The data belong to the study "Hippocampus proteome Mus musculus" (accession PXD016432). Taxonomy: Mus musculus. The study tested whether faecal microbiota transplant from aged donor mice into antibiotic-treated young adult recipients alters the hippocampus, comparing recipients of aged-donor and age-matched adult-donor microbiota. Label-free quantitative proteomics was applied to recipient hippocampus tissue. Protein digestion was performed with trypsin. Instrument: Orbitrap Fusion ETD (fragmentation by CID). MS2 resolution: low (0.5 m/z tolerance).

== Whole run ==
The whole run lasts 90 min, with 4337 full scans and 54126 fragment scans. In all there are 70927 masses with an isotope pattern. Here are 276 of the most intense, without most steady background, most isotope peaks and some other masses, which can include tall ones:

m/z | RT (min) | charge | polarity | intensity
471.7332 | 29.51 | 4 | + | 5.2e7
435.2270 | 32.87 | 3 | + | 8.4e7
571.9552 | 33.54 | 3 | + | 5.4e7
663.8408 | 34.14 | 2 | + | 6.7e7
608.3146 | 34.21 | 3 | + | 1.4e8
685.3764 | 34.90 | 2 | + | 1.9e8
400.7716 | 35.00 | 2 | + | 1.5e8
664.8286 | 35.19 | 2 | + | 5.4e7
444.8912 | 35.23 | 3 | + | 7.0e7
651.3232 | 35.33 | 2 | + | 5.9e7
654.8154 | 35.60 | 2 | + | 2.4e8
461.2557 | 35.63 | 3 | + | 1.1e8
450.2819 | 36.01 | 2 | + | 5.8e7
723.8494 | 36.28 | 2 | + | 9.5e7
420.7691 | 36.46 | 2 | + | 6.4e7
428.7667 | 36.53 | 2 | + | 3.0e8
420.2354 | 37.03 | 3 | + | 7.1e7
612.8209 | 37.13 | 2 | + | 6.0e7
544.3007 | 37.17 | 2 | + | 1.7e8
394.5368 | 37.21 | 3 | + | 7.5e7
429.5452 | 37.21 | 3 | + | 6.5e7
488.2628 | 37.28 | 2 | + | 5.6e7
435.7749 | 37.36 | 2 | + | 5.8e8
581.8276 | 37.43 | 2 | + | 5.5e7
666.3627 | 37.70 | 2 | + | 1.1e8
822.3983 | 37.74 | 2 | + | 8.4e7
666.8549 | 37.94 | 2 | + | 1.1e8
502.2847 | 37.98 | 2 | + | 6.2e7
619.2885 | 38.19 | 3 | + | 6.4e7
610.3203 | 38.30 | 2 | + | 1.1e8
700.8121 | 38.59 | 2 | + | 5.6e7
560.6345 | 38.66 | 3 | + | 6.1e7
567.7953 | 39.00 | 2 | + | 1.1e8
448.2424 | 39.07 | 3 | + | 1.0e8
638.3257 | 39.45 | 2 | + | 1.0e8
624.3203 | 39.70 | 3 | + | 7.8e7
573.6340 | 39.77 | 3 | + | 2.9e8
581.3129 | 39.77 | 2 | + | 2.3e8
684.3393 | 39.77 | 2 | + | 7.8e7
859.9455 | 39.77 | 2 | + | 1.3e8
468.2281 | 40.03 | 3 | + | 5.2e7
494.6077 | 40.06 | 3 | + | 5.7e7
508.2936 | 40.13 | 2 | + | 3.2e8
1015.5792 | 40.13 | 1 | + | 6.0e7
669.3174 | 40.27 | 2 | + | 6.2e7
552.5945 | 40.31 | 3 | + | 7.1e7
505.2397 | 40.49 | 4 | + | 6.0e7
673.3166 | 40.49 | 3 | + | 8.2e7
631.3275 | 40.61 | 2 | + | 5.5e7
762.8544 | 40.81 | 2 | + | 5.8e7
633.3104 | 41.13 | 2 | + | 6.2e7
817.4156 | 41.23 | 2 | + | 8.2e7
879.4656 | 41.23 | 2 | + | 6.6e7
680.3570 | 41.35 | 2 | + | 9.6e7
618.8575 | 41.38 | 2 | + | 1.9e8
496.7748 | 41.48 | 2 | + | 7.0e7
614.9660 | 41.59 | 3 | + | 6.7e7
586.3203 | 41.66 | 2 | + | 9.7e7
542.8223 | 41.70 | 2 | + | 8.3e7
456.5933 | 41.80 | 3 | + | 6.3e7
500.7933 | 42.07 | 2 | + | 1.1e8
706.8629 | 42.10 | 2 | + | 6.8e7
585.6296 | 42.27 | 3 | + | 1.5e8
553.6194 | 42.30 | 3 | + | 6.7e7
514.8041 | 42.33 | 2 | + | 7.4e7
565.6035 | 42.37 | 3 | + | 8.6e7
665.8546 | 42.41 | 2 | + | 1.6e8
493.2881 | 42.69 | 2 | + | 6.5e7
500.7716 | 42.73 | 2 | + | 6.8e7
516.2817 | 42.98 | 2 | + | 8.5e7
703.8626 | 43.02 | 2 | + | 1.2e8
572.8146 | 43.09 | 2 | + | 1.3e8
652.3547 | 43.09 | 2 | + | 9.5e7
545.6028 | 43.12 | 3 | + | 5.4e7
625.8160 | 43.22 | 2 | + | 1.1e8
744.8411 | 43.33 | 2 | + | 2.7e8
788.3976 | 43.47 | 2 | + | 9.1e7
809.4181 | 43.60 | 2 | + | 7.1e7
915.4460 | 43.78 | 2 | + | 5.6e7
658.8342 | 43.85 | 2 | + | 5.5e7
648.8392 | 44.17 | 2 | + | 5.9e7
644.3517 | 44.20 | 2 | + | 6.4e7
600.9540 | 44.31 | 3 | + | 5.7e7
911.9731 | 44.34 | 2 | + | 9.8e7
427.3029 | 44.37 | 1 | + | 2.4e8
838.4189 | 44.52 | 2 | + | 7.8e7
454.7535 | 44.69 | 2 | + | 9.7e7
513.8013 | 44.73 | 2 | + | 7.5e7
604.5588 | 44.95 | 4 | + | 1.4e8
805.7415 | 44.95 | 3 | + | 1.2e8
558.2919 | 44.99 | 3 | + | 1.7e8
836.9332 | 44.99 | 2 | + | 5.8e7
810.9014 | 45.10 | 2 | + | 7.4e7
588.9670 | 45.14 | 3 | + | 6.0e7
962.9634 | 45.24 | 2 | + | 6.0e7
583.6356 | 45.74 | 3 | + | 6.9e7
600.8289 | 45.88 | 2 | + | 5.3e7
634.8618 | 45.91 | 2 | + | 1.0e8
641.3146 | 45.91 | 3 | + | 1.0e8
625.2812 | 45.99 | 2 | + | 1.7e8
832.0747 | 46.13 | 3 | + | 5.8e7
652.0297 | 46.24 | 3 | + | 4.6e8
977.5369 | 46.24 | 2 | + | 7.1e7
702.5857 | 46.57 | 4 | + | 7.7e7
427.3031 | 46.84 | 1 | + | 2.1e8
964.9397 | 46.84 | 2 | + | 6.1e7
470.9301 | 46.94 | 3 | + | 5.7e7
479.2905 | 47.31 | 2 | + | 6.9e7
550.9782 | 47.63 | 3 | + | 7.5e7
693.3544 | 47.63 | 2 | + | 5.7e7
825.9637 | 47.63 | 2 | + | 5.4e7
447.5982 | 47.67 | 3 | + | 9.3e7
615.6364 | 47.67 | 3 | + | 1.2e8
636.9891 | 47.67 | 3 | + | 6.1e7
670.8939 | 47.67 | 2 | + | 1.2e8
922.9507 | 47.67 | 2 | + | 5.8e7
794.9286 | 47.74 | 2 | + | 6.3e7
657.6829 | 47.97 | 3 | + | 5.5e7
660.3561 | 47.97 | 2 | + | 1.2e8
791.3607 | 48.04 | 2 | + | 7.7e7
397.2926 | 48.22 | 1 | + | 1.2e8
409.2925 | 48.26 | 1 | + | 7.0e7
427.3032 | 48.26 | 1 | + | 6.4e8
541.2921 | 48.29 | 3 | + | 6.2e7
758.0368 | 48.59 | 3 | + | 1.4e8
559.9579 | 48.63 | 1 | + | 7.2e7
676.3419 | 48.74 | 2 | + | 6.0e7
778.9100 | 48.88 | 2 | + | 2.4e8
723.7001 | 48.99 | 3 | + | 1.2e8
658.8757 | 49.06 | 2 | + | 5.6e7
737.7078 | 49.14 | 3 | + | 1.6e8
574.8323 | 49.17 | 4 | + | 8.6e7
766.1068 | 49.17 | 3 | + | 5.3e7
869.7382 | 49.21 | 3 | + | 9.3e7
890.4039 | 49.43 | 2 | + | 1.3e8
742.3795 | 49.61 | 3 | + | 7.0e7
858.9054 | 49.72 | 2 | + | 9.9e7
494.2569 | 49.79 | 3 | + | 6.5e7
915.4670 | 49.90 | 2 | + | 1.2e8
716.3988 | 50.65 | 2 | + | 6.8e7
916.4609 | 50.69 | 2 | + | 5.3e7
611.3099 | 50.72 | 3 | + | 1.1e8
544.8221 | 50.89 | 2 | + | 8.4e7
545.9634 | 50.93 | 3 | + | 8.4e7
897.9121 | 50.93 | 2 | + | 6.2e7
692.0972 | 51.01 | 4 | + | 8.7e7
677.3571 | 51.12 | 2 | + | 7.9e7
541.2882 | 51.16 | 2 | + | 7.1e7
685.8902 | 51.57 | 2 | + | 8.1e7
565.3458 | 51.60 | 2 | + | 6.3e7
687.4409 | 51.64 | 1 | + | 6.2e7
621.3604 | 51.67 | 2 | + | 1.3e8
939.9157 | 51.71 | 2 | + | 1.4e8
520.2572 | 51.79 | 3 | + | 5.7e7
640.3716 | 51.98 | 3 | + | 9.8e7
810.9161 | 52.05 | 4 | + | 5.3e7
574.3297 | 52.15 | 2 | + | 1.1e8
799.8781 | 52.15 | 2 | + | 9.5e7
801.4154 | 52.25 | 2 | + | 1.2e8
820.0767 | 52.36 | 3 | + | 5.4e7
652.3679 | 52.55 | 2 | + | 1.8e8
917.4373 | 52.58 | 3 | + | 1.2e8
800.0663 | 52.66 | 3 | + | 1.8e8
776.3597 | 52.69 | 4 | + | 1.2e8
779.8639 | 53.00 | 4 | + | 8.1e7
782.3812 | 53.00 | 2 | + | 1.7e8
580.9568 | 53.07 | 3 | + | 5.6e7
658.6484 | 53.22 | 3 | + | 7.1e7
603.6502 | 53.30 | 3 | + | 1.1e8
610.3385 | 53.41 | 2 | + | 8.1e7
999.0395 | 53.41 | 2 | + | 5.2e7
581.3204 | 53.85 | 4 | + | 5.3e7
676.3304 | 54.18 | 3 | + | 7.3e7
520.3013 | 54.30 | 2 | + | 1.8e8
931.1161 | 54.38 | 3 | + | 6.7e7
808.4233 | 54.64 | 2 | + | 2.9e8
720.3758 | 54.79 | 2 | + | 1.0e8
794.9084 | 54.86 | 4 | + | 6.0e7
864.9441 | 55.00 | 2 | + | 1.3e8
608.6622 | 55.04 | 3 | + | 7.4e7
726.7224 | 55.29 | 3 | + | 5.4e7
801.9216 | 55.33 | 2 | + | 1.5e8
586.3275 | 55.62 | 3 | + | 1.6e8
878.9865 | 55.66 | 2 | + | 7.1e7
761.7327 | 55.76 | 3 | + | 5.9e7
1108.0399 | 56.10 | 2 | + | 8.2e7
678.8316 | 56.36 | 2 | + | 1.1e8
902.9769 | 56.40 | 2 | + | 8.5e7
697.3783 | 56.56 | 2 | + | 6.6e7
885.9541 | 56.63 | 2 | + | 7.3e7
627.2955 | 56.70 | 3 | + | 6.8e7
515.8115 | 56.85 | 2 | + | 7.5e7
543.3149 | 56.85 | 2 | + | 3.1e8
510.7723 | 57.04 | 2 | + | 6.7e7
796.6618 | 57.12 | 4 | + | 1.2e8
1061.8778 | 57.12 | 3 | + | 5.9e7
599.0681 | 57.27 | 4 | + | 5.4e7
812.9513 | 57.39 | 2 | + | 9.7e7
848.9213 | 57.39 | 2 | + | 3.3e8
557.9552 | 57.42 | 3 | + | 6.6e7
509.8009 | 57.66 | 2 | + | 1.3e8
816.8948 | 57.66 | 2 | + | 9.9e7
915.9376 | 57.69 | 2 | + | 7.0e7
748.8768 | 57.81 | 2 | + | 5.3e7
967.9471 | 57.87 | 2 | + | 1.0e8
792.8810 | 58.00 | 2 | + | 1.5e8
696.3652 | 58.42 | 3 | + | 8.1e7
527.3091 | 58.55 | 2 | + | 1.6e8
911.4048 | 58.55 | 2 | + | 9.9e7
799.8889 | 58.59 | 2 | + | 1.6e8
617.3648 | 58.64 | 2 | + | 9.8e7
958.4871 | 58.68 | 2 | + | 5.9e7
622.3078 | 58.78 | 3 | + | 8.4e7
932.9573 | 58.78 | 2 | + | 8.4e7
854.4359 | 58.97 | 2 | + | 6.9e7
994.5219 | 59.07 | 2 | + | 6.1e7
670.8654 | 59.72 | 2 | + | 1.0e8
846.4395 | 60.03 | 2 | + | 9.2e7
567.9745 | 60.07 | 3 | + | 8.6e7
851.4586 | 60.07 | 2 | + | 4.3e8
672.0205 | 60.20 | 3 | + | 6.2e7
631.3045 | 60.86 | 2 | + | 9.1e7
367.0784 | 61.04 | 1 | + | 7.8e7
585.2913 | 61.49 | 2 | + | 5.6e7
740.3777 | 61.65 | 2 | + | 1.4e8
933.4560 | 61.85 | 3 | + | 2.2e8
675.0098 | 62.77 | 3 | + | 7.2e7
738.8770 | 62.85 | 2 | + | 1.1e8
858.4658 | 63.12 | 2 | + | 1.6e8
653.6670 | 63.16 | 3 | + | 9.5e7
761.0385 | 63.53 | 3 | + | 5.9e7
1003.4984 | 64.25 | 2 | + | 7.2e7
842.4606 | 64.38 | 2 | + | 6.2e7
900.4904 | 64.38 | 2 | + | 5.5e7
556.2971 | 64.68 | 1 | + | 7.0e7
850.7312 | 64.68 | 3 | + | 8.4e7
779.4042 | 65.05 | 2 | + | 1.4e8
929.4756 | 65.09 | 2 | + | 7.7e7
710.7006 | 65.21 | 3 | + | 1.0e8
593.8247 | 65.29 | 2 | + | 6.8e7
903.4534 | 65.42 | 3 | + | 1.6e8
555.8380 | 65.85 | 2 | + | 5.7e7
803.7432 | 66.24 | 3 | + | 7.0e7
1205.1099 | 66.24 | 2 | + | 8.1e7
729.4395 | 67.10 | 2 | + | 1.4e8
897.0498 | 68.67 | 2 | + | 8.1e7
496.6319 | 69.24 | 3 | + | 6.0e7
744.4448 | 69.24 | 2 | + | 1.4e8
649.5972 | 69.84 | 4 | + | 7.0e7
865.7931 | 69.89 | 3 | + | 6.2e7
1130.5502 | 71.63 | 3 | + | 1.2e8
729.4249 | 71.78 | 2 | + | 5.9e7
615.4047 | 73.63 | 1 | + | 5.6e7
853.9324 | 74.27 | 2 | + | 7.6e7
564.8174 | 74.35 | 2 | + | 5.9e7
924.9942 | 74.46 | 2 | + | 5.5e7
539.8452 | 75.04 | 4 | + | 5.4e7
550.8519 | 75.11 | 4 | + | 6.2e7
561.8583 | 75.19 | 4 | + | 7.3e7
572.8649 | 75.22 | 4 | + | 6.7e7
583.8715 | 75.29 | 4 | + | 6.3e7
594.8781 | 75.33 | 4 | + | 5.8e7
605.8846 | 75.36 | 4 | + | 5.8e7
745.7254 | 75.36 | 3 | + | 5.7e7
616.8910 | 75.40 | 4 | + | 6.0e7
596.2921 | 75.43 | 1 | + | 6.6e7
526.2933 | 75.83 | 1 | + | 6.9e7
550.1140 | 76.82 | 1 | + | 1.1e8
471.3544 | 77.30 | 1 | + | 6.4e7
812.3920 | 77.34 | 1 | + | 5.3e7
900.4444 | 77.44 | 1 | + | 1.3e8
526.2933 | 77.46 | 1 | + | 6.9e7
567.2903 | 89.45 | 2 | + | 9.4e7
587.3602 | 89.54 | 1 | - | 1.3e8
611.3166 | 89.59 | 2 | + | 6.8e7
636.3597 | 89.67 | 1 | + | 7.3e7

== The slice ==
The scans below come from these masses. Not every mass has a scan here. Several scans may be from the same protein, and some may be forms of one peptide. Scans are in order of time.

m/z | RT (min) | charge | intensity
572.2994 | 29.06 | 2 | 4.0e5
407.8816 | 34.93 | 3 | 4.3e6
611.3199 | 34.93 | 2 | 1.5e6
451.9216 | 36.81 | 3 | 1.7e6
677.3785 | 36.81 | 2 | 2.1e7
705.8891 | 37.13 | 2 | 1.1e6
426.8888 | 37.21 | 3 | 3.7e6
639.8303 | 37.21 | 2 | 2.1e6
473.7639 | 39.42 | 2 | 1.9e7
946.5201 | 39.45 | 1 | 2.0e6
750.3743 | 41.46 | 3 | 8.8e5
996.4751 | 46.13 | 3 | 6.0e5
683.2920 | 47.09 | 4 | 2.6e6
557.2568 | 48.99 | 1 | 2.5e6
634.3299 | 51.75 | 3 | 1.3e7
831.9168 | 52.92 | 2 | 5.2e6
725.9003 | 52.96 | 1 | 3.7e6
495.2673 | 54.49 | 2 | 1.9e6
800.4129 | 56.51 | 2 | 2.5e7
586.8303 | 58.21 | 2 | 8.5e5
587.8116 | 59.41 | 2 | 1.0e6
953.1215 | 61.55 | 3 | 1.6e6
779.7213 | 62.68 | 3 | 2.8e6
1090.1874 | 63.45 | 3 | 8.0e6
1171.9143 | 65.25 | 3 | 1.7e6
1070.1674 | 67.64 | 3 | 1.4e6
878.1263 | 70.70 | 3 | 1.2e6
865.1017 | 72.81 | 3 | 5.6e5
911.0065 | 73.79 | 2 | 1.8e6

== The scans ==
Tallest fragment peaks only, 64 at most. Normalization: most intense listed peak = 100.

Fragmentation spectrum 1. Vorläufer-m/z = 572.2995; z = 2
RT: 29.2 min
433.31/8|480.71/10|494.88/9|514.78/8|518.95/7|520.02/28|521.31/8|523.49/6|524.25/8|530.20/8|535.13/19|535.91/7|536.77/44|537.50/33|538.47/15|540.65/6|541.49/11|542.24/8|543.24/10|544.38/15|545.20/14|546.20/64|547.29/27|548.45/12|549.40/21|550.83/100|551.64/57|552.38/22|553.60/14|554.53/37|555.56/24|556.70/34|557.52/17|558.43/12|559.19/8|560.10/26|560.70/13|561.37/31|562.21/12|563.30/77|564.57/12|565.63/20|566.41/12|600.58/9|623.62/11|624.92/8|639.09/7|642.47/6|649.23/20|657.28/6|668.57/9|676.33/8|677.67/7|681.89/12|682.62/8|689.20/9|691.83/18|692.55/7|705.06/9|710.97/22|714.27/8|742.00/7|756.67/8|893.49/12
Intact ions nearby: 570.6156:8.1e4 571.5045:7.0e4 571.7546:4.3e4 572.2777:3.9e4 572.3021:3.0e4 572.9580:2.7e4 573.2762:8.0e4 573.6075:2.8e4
Proposed sequence: HLFSLNAGER - 0.60 or none of these - 0.40
From: Jouberin (Ahi1, Q8K3E5), if the peptide is right
Fragment assignments: y5 546.20, y5 13C 547.29, parent-H2O++ 563.30, y6-NH3 642.47, y8 893.49

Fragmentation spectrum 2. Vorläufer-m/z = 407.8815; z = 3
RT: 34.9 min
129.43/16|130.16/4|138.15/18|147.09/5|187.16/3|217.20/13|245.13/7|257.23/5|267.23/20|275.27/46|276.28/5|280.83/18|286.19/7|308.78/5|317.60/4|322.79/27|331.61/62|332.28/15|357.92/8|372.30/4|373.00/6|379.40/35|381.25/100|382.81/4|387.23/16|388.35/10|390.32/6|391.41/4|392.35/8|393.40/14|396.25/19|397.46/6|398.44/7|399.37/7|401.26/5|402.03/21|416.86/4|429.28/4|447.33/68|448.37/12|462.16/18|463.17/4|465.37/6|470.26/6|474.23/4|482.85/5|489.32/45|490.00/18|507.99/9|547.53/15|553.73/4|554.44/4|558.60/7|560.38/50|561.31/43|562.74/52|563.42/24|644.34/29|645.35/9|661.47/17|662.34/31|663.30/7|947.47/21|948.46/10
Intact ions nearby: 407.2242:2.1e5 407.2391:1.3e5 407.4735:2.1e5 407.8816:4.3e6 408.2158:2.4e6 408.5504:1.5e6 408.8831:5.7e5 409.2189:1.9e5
Proposed sequence: PFGC(cam)VTLGDKK - 0.99
From: CaM kinase-like vesicle-associated protein (Camkv, Q3UHL1)
Fragment assignments: y1-NH3 130.16, y2++ 138.15, y1 147.09, a2 217.20, b2 245.13, y2-H2O 257.23, y2 275.27, y5++ 280.83, b6++ or y6++ 331.61, b7-H2O++ 379.40, y3 390.32, parent-H2O+++ 402.03, b8++ 416.86, y4-H2O 429.28, y4 447.33, y4 13C 448.37, b4 462.16, b4 13C 463.17, b9-H2O++ 465.37, b9++ 474.23, y9++ 489.32, y5 560.38, y10++ 562.74, b6-H2O or y6-NH3 644.34, y6 661.47, b6 662.34, b6 13C 663.30, b9 947.47, b9 13C 948.46

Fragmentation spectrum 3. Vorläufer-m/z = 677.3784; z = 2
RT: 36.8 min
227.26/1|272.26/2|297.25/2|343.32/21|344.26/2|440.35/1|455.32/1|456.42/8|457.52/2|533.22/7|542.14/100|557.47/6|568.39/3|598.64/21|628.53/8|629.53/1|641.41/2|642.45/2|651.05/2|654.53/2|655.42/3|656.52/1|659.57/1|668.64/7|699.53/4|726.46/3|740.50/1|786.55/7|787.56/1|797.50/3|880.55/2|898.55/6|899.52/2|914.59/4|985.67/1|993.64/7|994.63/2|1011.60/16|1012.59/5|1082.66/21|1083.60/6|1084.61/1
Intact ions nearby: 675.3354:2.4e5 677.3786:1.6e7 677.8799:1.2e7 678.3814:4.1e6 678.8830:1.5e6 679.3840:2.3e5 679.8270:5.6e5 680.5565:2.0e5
Proposed sequence: SALPAQSAATLPAR - 0.99
From: Spectrin beta chain, non-erythrocytic 1 (Sptbn1, Q62261)
Fragment assignments: b3 272.26, y3 343.32, b5 440.35, y4 456.42, y4 13C 457.52, y11++ 542.14, y5 557.47, b6 568.39, y12++ 598.64, y6 628.53, y6 13C 629.53, b7 655.42, b7 13C 656.52, parent-H2O++ 668.64, y7 699.53, b8 726.46, y8 786.55, y8 13C 787.56, b9 797.50, b10-H2O 880.55, b10 898.55, b10 13C 899.52, y9 914.59, b11-H2O 993.64, b11 1011.60, b11 13C 1012.59, y11 1082.66, y11 13C 1083.60

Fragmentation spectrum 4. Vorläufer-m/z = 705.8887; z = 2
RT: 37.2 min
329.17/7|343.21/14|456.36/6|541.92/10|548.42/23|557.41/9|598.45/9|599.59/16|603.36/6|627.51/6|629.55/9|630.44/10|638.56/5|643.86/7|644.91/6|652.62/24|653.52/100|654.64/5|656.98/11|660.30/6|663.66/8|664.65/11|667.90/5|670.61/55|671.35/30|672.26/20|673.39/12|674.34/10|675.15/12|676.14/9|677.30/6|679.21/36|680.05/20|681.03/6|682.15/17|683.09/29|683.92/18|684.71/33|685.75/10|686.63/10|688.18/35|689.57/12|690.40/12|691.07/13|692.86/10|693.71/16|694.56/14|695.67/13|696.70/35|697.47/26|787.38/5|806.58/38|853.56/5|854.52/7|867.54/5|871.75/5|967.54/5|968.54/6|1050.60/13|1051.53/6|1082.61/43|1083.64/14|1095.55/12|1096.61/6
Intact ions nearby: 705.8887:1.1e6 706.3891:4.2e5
Proposed sequence: (cam)-SALPAQSAATLPAR - 0.35 or none of these - 0.65
From: Spectrin beta chain, non-erythrocytic 1 (Sptbn1, Q62261), if the peptide is right
Fragment assignments: b3 329.17, y3 343.21, y4 456.36, y11++ 541.92, y5 557.41, y12++ 598.45, parent-H2O++ 696.70, b9 854.52, y10-H2O 967.54, y10-NH3 968.54, b11-H2O 1050.60, y11 1082.61, y11 13C 1083.64

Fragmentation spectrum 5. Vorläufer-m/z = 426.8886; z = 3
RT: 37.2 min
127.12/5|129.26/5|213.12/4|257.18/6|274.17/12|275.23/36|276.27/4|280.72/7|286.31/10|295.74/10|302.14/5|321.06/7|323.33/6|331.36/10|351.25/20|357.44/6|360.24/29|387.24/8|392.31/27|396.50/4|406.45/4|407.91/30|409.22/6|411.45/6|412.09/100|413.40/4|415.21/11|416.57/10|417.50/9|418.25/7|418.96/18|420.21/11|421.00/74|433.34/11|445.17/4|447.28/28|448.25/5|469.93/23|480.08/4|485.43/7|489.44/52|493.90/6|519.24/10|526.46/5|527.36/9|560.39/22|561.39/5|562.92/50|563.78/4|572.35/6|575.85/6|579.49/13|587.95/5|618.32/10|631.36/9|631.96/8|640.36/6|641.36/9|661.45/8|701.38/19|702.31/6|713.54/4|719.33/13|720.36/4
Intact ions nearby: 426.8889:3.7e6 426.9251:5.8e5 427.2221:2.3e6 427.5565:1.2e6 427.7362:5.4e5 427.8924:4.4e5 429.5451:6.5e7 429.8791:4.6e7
Relative to scan 2, this peptide measures about 57.02 Da heavier. Recurring here: scan 2's y2, y4, y5, y5++, y6, y9++ and y10++. Moved by the same mass: scan 2's b2 to 302.14, b4 to 519.24, b6 to 719.33.
Proposed sequence: (cam)-PFGC(cam)VTLGDKK - 0.80 or none of these - 0.20
From: CaM kinase-like vesicle-associated protein (Camkv, Q3UHL1), if the peptide is right
Fragment assignments: a1 127.12, y2-H2O 257.18, a2 274.17, y2 275.23, y5++ 280.72, b2 302.14, y6++ 331.36, b6-H2O++ 351.25, b6++ 360.24, b7-H2O++ 407.91, parent-H2O+++ 421.00, y4 447.28, y4 13C 448.25, y9++ 489.44, b4 519.24, y5 560.39, y5 13C 561.39, y10++ 562.92, b5 618.32, y6 661.45, b6-H2O 701.38, b6-H2O 13C 702.31, b6 719.33, b6 13C 720.36

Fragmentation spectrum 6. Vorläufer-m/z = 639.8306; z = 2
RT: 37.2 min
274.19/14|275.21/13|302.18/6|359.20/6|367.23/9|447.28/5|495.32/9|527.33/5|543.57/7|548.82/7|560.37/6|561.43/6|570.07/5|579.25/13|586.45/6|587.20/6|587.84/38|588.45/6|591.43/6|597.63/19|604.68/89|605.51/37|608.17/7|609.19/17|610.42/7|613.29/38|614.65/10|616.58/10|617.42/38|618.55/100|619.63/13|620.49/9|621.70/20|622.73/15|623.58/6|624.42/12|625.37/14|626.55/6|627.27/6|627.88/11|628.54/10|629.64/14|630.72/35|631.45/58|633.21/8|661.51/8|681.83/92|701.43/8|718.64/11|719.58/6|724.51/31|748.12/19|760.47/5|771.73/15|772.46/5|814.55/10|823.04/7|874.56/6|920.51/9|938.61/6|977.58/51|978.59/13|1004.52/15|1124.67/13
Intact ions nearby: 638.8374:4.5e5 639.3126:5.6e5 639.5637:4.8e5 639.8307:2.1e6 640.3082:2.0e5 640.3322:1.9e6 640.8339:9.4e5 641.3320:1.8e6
Compared with scan 2, this peptide measures about 57.02 Da heavier. Recurring here: that scan's y4, y5 and y6. Moved by the same mass: scan 2's b2 to 302.18, b9 to 1004.52.
Proposed sequence: (cam)-PFGC(cam)VTLGDKK - 0.70 or none of these - 0.30
From: CaM kinase-like vesicle-associated protein (Camkv, Q3UHL1), if the peptide is right
Fragment assignments: a2 274.19, b2 302.18, b3 359.20, y4 447.28, y5 560.37, parent-H2O++ 630.72, y6 661.51, b6-H2O 701.43, y7 760.47, b7-H2O 814.55, y8 920.51, y9 977.58, y9 13C 978.59, b9 1004.52, y10 1124.67

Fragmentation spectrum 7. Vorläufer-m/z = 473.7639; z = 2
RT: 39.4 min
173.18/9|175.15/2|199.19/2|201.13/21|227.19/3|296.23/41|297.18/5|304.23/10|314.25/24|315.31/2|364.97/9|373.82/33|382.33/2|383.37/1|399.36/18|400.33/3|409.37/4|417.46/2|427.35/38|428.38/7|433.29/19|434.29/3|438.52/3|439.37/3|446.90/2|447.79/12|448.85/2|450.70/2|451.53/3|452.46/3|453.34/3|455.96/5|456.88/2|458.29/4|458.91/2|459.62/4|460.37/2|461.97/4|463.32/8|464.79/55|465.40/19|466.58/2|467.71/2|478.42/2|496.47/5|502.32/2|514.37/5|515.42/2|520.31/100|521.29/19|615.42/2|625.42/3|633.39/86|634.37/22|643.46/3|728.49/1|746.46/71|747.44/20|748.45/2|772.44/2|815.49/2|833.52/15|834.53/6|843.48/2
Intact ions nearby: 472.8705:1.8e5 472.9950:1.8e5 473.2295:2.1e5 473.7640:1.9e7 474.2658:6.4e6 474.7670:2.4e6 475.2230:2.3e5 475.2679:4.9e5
Proposed sequence: LSILSEER - 0.99
From: Spectrin alpha chain, non-erythrocytic 1 (Sptan1, P16546)
Fragment assignments: a2 173.18, y1 175.15, b2 201.13, b3-H2O 296.23, y2 304.23, b3 314.25, y6-H2O++ 364.97, y6++ 373.82, a4 399.36, b4-H2O 409.37, b4 427.35, b4 13C 428.38, y3 433.29, y3 13C 434.29, parent-H2O++ 464.79, b5-H2O 496.47, y4-H2O 502.32, b5 514.37, b5 13C 515.42, y4 520.31, y4 13C 521.29, b6-H2O 625.42, y5 633.39, y5 13C 634.37, b6 643.46, y6-H2O 728.49, y6 746.46, y6 13C 747.44, b7 772.44, y7-H2O 815.49, y7 833.52, y7 13C 834.53

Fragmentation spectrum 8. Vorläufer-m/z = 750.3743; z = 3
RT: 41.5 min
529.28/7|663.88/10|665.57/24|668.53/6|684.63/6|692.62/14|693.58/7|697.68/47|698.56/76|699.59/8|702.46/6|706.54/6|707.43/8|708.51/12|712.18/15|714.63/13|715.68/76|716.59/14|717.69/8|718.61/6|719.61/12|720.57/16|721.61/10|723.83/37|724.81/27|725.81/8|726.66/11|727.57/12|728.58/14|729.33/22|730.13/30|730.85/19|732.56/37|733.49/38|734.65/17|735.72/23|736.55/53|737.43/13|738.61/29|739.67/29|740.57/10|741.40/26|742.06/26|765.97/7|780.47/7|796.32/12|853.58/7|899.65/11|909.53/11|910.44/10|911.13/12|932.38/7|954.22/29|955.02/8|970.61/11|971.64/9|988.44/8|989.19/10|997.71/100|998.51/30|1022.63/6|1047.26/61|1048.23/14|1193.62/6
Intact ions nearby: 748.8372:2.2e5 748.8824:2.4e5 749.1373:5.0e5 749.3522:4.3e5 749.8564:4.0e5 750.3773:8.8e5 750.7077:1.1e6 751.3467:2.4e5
Proposed sequence: (carb)-IVSSNDVGHDEYSTQSLVKK - 0.75 or none of these - 0.25
From: Spectrin beta chain, non-erythrocytic 1 (Sptbn1, Q62261), if the peptide is right
Fragment assignments: y18+++ 665.57, y19+++ 698.56, y6 702.46, b13++ 723.83, b7-NH3 741.40, y14++ 796.32, y15++ 853.58, y17++ 954.22, b18++ or y18-H2O++ 988.44, y18++ 997.71, y19++ 1047.26

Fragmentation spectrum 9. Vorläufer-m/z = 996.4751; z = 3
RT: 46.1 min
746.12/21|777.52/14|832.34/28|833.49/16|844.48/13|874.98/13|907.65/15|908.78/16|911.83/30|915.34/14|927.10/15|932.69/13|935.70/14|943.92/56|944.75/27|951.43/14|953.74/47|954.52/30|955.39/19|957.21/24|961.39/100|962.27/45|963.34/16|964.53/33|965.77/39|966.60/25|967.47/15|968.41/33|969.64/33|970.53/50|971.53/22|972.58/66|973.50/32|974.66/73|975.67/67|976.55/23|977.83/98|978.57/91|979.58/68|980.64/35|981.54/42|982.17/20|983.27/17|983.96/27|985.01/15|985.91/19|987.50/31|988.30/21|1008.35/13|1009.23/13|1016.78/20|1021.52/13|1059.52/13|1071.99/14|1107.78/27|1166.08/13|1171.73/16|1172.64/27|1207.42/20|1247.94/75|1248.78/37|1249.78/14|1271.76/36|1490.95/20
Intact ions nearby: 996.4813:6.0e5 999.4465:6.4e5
Proposed sequence: HHQEEVGELLGQIQGC(cam)GAAQ(deam)AQAQAEAR - 0.20 or HHQEEVGELLGQIQ(deam)GC(cam)GAAQAQAQAEAR - 0.15 or HHQEEVGELLGQ(deam)IQGC(cam)GAAQAQAQAEAR - 0.10 or HHQEEVGELLGQIQGC(cam)GAAQAQ(deam)AQAEAR - 0.10 or none of these - 0.45
From: Neurofilament heavy polypeptide (Nefh, P19246), if the peptide is right
Fragment assignments, assuming the first: y8 844.48, y18++ or b16++ 908.78, b18++ 972.58, b19++ 1008.35, y20++ 1021.52, b9 1059.52, y12 or b10 1172.64, b23++ 1207.42, b24++ 1271.76

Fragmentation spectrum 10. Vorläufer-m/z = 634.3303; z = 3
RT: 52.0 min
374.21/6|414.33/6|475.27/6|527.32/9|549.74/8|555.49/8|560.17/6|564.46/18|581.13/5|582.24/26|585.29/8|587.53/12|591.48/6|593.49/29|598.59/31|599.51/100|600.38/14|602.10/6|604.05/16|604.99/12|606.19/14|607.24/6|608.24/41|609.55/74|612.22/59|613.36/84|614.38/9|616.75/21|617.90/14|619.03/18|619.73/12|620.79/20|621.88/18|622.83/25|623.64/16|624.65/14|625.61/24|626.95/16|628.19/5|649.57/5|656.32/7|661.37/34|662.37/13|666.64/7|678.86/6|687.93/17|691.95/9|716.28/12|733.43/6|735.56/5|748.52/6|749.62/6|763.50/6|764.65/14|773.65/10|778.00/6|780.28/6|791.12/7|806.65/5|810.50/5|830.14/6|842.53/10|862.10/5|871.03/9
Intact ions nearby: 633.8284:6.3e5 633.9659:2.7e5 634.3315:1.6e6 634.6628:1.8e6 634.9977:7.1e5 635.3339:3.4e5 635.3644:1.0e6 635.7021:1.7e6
Proposed sequence: (carb)-DLAALGDKVNSLGETAQR - 0.70 or none of these - 0.30
From: Spectrin alpha chain, non-erythrocytic 1 (Sptan1, P16546), if the peptide is right
Fragment assignments: y3 374.21, y4 475.27, b5 527.32, b11++ 564.46, b12++ 620.79, b13++ 649.57, y6 661.37, y6 13C 662.37, y13++ 687.93, b15++ 764.65

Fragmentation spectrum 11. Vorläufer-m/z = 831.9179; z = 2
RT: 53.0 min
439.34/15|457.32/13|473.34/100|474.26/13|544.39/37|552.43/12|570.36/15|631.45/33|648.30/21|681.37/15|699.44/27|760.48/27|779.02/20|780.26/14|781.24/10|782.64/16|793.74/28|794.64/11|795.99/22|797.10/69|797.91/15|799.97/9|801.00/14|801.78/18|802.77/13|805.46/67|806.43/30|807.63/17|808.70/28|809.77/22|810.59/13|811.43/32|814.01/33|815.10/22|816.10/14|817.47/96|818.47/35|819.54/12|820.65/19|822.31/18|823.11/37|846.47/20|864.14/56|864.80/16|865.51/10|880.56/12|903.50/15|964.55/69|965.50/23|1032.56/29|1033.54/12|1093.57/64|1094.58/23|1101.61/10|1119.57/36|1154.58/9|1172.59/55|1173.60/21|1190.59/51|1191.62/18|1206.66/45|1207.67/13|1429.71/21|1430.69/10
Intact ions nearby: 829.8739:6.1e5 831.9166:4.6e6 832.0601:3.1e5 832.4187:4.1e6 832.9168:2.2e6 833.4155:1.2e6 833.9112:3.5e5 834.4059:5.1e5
Proposed sequence: EIDVLEFGESAPAASK - 0.99
From: Paralemmin-1 (Palm, Q9Z0P4)
Fragment assignments: b4-H2O 439.34, b4 457.32, y5 473.34, y5 13C 474.26, y6 544.39, b5-H2O 552.43, b5 570.36, y7 631.45, b6-H2O 681.37, b6 699.44, y8 760.48, y9 817.47, y9 13C 818.47, parent-H2O++ 823.11, b7 846.47, b8 903.50, y10 964.55, y10 13C 965.50, b9 1032.56, b9 13C 1033.54, y11 1093.57, y11 13C 1094.58, b10-H2O 1101.61, b10 1119.57, b11-H2O 1172.59, b11-H2O 13C 1173.60, b11 1190.59, b11 13C 1191.62, y12 1206.66, y12 13C 1207.67, b14 1429.71, b14 13C 1430.69

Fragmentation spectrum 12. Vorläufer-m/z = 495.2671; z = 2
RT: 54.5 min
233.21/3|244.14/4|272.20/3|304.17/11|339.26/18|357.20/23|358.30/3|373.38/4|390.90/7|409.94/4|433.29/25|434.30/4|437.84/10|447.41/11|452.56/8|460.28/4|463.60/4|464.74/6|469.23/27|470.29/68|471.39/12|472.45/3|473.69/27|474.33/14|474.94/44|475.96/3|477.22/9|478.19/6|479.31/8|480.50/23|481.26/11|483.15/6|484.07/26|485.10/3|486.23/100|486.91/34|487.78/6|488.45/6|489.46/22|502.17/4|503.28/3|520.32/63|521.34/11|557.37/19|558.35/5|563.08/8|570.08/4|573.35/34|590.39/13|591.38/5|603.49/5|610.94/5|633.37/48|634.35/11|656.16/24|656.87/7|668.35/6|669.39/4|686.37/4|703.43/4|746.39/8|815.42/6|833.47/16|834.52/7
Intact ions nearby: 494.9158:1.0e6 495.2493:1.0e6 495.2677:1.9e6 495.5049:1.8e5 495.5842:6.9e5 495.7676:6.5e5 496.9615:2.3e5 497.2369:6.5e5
Compared with scan 7, the neutral mass is about 43.01 Da heavier. Shared peaks include that scan's y2, y3, y4, y5, y6 and y7. Moved by the same mass: that scan's b2 to 244.14, b3 to 357.20, b4 to 470.29, b5 to 557.37, b6 to 686.37.
Proposed sequence: (carb)-LSILSEER - 0.90
From: Spectrin alpha chain, non-erythrocytic 1 (Sptan1, P16546)
Fragment assignments: b2 244.14, y2 304.17, b3-H2O 339.26, b3 357.20, b3 13C 358.30, y3 433.29, y3 13C 434.30, b4 470.29, b4 13C 471.39, parent-H2O++ 486.23, y4-H2O 502.17, y4 520.32, y4 13C 521.34, b5 557.37, b5 13C 558.35, y5 633.37, y5 13C 634.35, b6-H2O 668.35, b6 686.37, y6 746.39, y7 833.47, y7 13C 834.52

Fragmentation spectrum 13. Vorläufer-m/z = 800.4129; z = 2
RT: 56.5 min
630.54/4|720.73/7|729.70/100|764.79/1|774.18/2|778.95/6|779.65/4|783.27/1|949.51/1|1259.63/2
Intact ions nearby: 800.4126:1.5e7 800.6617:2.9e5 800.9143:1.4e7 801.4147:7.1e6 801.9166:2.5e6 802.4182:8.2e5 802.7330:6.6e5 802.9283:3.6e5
Proposed sequence: no peptide assigned

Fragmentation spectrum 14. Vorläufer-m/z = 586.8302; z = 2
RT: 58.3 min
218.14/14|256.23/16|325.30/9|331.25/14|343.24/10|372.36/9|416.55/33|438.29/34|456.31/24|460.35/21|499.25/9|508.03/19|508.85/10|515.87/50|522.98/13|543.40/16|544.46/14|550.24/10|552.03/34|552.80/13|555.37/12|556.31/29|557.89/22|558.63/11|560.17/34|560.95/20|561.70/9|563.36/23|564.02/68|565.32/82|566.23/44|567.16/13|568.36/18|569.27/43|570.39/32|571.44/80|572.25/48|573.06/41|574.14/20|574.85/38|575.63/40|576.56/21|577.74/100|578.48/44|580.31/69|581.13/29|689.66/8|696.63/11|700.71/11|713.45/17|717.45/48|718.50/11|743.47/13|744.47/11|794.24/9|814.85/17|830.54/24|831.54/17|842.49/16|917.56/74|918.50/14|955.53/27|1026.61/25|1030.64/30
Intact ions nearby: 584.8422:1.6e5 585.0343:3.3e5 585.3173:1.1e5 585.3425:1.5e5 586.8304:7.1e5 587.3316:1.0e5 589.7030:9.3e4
Proposed sequence: (carb)-VLSLQEEIAK - 0.80 or none of these - 0.20
From: Unconventional myosin-Va (Myo5a, Q99104), if the peptide is right
Fragment assignments: y2 218.14, b2 256.23, b3-H2O 325.30, y3 331.25, b3 343.24, b4-H2O 438.29, b4 456.31, y4 460.35, y9++ 515.87, parent-H2O++ 577.74, b6 713.45, y6 717.45, y6 13C 718.50, y7 830.54, y7 13C 831.54, b7 842.49, y8 917.56, y8 13C 918.50, b8 955.53, b9 1026.61, y9 1030.64

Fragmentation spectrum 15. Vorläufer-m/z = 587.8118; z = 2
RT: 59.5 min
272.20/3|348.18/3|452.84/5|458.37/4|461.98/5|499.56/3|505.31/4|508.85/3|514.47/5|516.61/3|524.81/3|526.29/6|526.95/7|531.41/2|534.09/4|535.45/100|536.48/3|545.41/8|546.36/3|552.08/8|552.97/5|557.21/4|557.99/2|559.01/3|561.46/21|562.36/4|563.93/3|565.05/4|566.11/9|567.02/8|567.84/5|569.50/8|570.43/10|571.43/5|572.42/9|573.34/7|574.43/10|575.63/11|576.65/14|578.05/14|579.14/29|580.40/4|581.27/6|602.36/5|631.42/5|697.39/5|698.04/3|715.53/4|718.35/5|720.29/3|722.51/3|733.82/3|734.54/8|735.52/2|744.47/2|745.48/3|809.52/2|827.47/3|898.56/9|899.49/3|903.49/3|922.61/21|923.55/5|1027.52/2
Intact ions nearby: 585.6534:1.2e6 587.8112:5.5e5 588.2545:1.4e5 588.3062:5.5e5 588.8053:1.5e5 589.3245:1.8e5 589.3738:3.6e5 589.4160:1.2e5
Proposed sequence: none found

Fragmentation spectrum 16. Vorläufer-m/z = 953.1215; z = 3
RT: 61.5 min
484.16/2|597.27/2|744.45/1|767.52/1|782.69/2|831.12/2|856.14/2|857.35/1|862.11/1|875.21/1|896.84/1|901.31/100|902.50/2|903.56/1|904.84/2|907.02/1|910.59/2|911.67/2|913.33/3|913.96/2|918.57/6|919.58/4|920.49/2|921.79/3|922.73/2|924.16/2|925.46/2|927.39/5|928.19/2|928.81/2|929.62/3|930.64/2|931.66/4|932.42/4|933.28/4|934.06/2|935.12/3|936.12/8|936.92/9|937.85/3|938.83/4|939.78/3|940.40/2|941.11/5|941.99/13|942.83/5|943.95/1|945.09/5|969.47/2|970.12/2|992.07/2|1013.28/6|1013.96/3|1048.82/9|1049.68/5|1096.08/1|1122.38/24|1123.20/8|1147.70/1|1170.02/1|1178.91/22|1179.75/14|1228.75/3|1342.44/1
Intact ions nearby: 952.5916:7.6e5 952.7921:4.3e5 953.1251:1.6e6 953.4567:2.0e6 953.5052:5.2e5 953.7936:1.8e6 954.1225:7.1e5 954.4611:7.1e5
Proposed sequence: EGDTVIFASDDEQDRILWVQAMYR - 0.90
From: Calcium-dependent secretion activator 1 (Cadps, Q80TJ1) (or a close relative)
Fragment assignments: y16++ 1013.28, y17++ 1048.82, y18++ or a11 1122.38, y19++ 1178.91

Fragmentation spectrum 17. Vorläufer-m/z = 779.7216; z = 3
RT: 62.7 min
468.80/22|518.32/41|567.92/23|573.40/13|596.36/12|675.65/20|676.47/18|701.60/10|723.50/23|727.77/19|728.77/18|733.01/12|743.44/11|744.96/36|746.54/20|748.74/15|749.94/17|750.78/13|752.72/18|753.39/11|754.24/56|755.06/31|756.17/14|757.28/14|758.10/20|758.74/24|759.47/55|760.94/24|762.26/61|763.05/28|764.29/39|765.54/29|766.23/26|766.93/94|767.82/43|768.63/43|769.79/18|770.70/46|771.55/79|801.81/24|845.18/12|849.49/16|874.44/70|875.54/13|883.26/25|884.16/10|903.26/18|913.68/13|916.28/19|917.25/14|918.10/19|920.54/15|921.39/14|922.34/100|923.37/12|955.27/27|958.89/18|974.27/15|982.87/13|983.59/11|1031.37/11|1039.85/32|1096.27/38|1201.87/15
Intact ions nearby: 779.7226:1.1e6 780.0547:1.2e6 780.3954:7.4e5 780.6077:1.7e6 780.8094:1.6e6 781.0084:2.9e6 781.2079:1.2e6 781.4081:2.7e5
Proposed sequence: no peptide assigned

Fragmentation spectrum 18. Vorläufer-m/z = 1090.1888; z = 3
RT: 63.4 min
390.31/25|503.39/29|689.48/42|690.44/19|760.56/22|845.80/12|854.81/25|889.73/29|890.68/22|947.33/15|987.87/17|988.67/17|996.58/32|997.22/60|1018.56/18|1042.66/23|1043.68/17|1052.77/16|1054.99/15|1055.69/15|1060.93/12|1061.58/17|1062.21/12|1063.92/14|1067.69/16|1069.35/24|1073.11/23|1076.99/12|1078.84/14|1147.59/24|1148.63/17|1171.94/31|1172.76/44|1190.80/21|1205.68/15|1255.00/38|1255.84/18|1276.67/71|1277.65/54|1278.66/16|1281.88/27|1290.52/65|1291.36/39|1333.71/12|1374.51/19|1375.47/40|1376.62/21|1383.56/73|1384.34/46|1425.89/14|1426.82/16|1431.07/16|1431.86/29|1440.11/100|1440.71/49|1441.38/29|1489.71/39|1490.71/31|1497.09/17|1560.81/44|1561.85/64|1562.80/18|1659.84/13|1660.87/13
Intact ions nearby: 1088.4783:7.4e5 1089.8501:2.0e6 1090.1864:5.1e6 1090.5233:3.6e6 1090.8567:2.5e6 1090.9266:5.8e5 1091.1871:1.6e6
Proposed sequence: GQRLEESLEYQQ(deam)FVANVEEEEAWINEK - 0.50 or GQRLEESLEYQ(deam)QFVANVEEEEAWINEK - 0.15 or GQRLEESLEYQQFVAN(deam)VEEEEAWINEK - 0.05 or none of these - 0.30
From: Spectrin alpha chain, non-erythrocytic 1 (Sptan1, P16546), if the peptide is right
Fragment assignments, assuming the first: y3 390.31, y4 503.39, y5 689.48, y5 13C 690.44, y6 760.56, b17++ 997.22, y8 1018.56, b9 1042.66, b9 13C 1043.68, b18-H2O++ 1052.77, b18++ 1061.58, y9 1147.59, y9 13C 1148.63, b20++ 1190.80, b10 1205.68, b21++ 1255.00, y10 1276.67, y10 13C 1277.65, b22-H2O++ 1281.88, b22++ 1290.52, b11 1333.71, b23++ 1383.56, b24++ 1440.11, y12 1489.71, y12 13C 1490.71, y13 1560.81, b26++ 1561.85, y14 1659.84, y14 13C 1660.87

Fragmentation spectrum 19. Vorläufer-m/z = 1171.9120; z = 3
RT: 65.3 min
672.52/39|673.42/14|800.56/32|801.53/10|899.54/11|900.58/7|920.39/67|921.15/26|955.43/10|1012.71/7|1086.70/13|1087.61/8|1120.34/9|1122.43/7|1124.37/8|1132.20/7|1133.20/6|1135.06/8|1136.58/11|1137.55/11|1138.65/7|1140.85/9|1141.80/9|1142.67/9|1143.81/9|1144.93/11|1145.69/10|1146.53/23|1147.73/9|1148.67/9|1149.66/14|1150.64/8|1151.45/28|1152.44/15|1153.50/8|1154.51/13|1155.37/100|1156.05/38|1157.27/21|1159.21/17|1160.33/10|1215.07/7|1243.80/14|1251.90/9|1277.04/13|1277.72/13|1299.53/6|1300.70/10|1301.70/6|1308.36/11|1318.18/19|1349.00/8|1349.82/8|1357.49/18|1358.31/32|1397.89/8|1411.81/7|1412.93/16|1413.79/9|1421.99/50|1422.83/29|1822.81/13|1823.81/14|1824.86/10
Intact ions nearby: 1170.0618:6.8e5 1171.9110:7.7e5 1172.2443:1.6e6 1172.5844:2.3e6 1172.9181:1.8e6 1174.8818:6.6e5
Proposed sequence: VRDFLDQLVDVDEDEEAGGPAC(cam)ALVQPSTIVR - 0.90
From: RasGAP-activating-like protein 1 (Rasal1, Q9Z268)
Fragment assignments: y6 672.52, y6 13C 673.42, y7 800.56, y7 13C 801.53, y8 899.54, y8 13C 900.58, y9 1012.71, b9 1086.70, b9 13C 1087.61, y11 1243.80, b23++ 1251.90, b11 1300.70, b11 13C 1301.70, b24++ 1308.36, b12-H2O 1397.89, y13 1411.81, b26-H2O++ 1412.93, b26++ 1421.99

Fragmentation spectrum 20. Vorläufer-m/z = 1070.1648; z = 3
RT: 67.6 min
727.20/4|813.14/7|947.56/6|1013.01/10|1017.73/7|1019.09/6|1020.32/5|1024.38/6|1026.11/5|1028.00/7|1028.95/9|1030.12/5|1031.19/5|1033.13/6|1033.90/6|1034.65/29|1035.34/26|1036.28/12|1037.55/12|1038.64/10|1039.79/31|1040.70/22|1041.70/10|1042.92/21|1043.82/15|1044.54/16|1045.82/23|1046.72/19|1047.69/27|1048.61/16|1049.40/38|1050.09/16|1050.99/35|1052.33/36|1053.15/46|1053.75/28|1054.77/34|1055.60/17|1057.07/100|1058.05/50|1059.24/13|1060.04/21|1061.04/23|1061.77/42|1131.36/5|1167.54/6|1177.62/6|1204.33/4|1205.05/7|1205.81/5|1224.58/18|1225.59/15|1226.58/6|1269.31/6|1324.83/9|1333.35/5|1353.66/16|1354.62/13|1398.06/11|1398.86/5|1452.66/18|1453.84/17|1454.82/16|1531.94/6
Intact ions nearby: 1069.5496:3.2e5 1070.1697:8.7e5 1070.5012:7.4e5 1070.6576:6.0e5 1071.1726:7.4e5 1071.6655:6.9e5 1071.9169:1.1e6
Proposed sequence: ATKLEQEFTEC(cam)FSAIVEGDSFEEIYHK as its M+1 isotope - 0.45 or none of these - 0.55
From: Disks large homolog 4 (Dlg4, Q62108), if the peptide is right
Fragment assignments: y8 1052.33, y19++ 1131.36, y9 1167.54, b10 1177.62, y10 1224.58, y10 13C 1225.59, y21++ 1269.31, b23++ 1324.83, y22++ 1333.35, y11 1353.66, y11 13C 1354.62, y23++ 1398.06, y12 1452.66, y12 13C 1453.84

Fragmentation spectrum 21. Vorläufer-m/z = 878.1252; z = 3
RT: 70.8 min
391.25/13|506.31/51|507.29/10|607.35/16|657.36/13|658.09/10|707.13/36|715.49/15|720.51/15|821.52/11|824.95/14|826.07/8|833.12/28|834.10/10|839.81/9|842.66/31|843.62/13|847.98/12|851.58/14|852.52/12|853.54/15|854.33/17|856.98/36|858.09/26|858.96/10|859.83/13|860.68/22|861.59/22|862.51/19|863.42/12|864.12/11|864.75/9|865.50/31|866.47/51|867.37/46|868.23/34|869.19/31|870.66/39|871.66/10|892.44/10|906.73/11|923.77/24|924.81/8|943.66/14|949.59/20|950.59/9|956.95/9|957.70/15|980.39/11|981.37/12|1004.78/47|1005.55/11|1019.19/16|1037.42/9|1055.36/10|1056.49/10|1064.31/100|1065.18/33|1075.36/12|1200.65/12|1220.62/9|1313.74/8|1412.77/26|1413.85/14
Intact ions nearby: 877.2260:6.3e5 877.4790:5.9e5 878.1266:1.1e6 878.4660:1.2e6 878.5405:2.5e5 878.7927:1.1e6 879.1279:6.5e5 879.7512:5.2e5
Proposed sequence: C(cam)IVVEEGK(carb)EILVGDVGATITDPFK - 0.30 or (carb)-C(cam)IVVEEGKEILVGDVGATITDPFK - 0.05 or none of these - 0.65
From: Destrin (Dstn, Q9R0P5), if the peptide is right
Fragment assignments, assuming the first: y3 391.25, y4 506.31, y4 13C 507.29, y5 607.35, b11++ 657.36, b12++ 707.13, y6 720.51, y7 821.52, y23+++ 824.95, b15++ 842.66, y8 892.44, b17++ 906.73, y17++ 923.77, y9 949.59, y9 13C 950.59, b18++ 956.95, b19-H2O++ 1004.78, b20++ 1064.31, b10 1200.65, y12 1220.62, b11 1313.74, b12 1412.77, b12 13C 1413.85

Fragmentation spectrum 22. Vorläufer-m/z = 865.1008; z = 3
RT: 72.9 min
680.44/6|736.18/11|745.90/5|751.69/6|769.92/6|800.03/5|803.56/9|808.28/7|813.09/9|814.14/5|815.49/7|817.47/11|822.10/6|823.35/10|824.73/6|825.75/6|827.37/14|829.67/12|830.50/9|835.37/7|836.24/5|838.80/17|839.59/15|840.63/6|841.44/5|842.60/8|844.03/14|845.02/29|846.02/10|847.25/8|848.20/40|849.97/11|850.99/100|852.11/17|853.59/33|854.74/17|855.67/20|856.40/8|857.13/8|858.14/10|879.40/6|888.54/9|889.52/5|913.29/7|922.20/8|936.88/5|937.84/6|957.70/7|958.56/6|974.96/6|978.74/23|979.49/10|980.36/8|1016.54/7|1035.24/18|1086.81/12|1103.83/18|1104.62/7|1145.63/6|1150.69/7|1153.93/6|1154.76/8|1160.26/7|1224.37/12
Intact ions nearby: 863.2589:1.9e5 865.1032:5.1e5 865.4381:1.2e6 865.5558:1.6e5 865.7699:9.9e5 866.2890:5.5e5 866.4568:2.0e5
Proposed sequence: (carb)-AATTHLLQVLEDLEQAHEEFQK - 0.65 or none of these - 0.35
From: RasGAP-activating-like protein 1 (Rasal1, Q9Z268), if the peptide is right
Fragment assignments: y5 680.44, y18+++ 736.18, y20+++ 803.56, y6 817.47, y21+++ 827.37, b15++ 853.59, y14++ 858.14, b8 879.40, y7 888.54, y7 13C 889.52, y15++ 922.20, y16++ 978.74, y8 1016.54, y17++ 1035.24, b19++ 1086.81, y18++ 1103.83, b20++ 1160.26, b21++ 1224.37

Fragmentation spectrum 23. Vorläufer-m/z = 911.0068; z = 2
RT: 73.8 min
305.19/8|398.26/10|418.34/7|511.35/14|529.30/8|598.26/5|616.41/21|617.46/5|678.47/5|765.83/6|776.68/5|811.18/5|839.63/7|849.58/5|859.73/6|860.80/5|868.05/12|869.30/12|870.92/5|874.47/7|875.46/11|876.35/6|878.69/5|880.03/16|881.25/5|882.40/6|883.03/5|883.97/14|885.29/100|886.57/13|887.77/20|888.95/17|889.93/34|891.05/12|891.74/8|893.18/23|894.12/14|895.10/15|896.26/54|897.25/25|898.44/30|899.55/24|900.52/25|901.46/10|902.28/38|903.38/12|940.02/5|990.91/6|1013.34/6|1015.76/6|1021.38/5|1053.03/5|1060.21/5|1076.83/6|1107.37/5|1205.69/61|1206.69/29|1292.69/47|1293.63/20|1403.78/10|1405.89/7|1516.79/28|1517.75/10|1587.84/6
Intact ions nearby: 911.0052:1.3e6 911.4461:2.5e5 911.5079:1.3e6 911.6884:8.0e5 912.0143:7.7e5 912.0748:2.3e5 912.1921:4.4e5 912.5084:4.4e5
Proposed sequence: (carb)-TLASLSPETSLFIIASK - 0.80 or none of these - 0.20
From: Glucose-6-phosphate isomerase (Gpi, P06745), if the peptide is right
Fragment assignments: y3 305.19, b4-H2O 398.26, y4 418.34, b5-H2O 511.35, b5 529.30, b6-H2O 598.26, b6 616.41, b6 13C 617.46, y6 678.47, y8 878.69, parent-H2O++ 902.28, y11 1205.69, y11 13C 1206.69, y12 1292.69, y12 13C 1293.63, b13 1403.78, y13 1405.89, b14 1516.79, b14 13C 1517.75, b15 1587.84

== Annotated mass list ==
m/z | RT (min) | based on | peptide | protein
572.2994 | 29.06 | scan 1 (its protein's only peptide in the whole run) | HLFSLNAGER (uncertain) | Ahi1, if the peptide is right (rests on one peptide)
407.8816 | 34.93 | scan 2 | PFGC(cam)VTLGDKK | Camkv
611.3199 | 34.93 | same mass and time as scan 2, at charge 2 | PFGC(cam)VTLGDKK | Camkv
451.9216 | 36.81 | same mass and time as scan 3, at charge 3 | SALPAQSAATLPAR | Sptbn1
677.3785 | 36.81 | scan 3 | SALPAQSAATLPAR | Sptbn1
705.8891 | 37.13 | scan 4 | (cam)-SALPAQSAATLPAR (only a guess) | Sptbn1, if the peptide is right
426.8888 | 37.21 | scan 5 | (cam)-PFGC(cam)VTLGDKK (uncertain) | Camkv, if the peptide is right
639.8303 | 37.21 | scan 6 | (cam)-PFGC(cam)VTLGDKK (uncertain) | Camkv, if the peptide is right
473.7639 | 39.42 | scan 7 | LSILSEER | Sptan1
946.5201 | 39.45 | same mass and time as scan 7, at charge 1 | LSILSEER | Sptan1
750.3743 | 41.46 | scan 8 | (carb)-IVSSNDVGHDEYSTQSLVKK (uncertain) | Sptbn1, if the peptide is right
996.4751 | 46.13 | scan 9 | HHQEEVGELLGQIQGC(cam)GAAQ(deam)AQAQAEAR (only a guess) | Nefh, if the peptide is right
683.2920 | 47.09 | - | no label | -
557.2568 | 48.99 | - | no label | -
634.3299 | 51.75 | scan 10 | (carb)-DLAALGDKVNSLGETAQR (uncertain) | Sptan1, if the peptide is right
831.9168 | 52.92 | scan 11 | EIDVLEFGESAPAASK | Palm
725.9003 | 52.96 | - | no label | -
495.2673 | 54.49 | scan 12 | (carb)-LSILSEER | Sptan1
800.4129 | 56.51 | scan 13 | no label | -
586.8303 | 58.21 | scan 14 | (carb)-VLSLQEEIAK (uncertain) | Myo5a, if the peptide is right
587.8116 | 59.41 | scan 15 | no label | -
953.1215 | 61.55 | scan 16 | EGDTVIFASDDEQDRILWVQAMYR | Cadps (or a close relative)
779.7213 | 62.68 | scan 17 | no label | -
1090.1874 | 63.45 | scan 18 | GQRLEESLEYQQ(deam)FVANVEEEEAWINEK (uncertain) | Sptan1, if the peptide is right
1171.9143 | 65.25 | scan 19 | VRDFLDQLVDVDEDEEAGGPAC(cam)ALVQPSTIVR | Rasal1
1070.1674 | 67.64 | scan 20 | ATKLEQEFTEC(cam)FSAIVEGDSFEEIYHK as its M+1 isotope (only a guess) | Dlg4, if the peptide is right
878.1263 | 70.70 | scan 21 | C(cam)IVVEEGK(carb)EILVGDVGATITDPFK (only a guess) | Dstn, if the peptide is right
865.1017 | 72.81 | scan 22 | (carb)-AATTHLLQVLEDLEQAHEEFQK (uncertain) | Rasal1, if the peptide is right
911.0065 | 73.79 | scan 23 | (carb)-TLASLSPETSLFIIASK (uncertain) | Gpi, if the peptide is right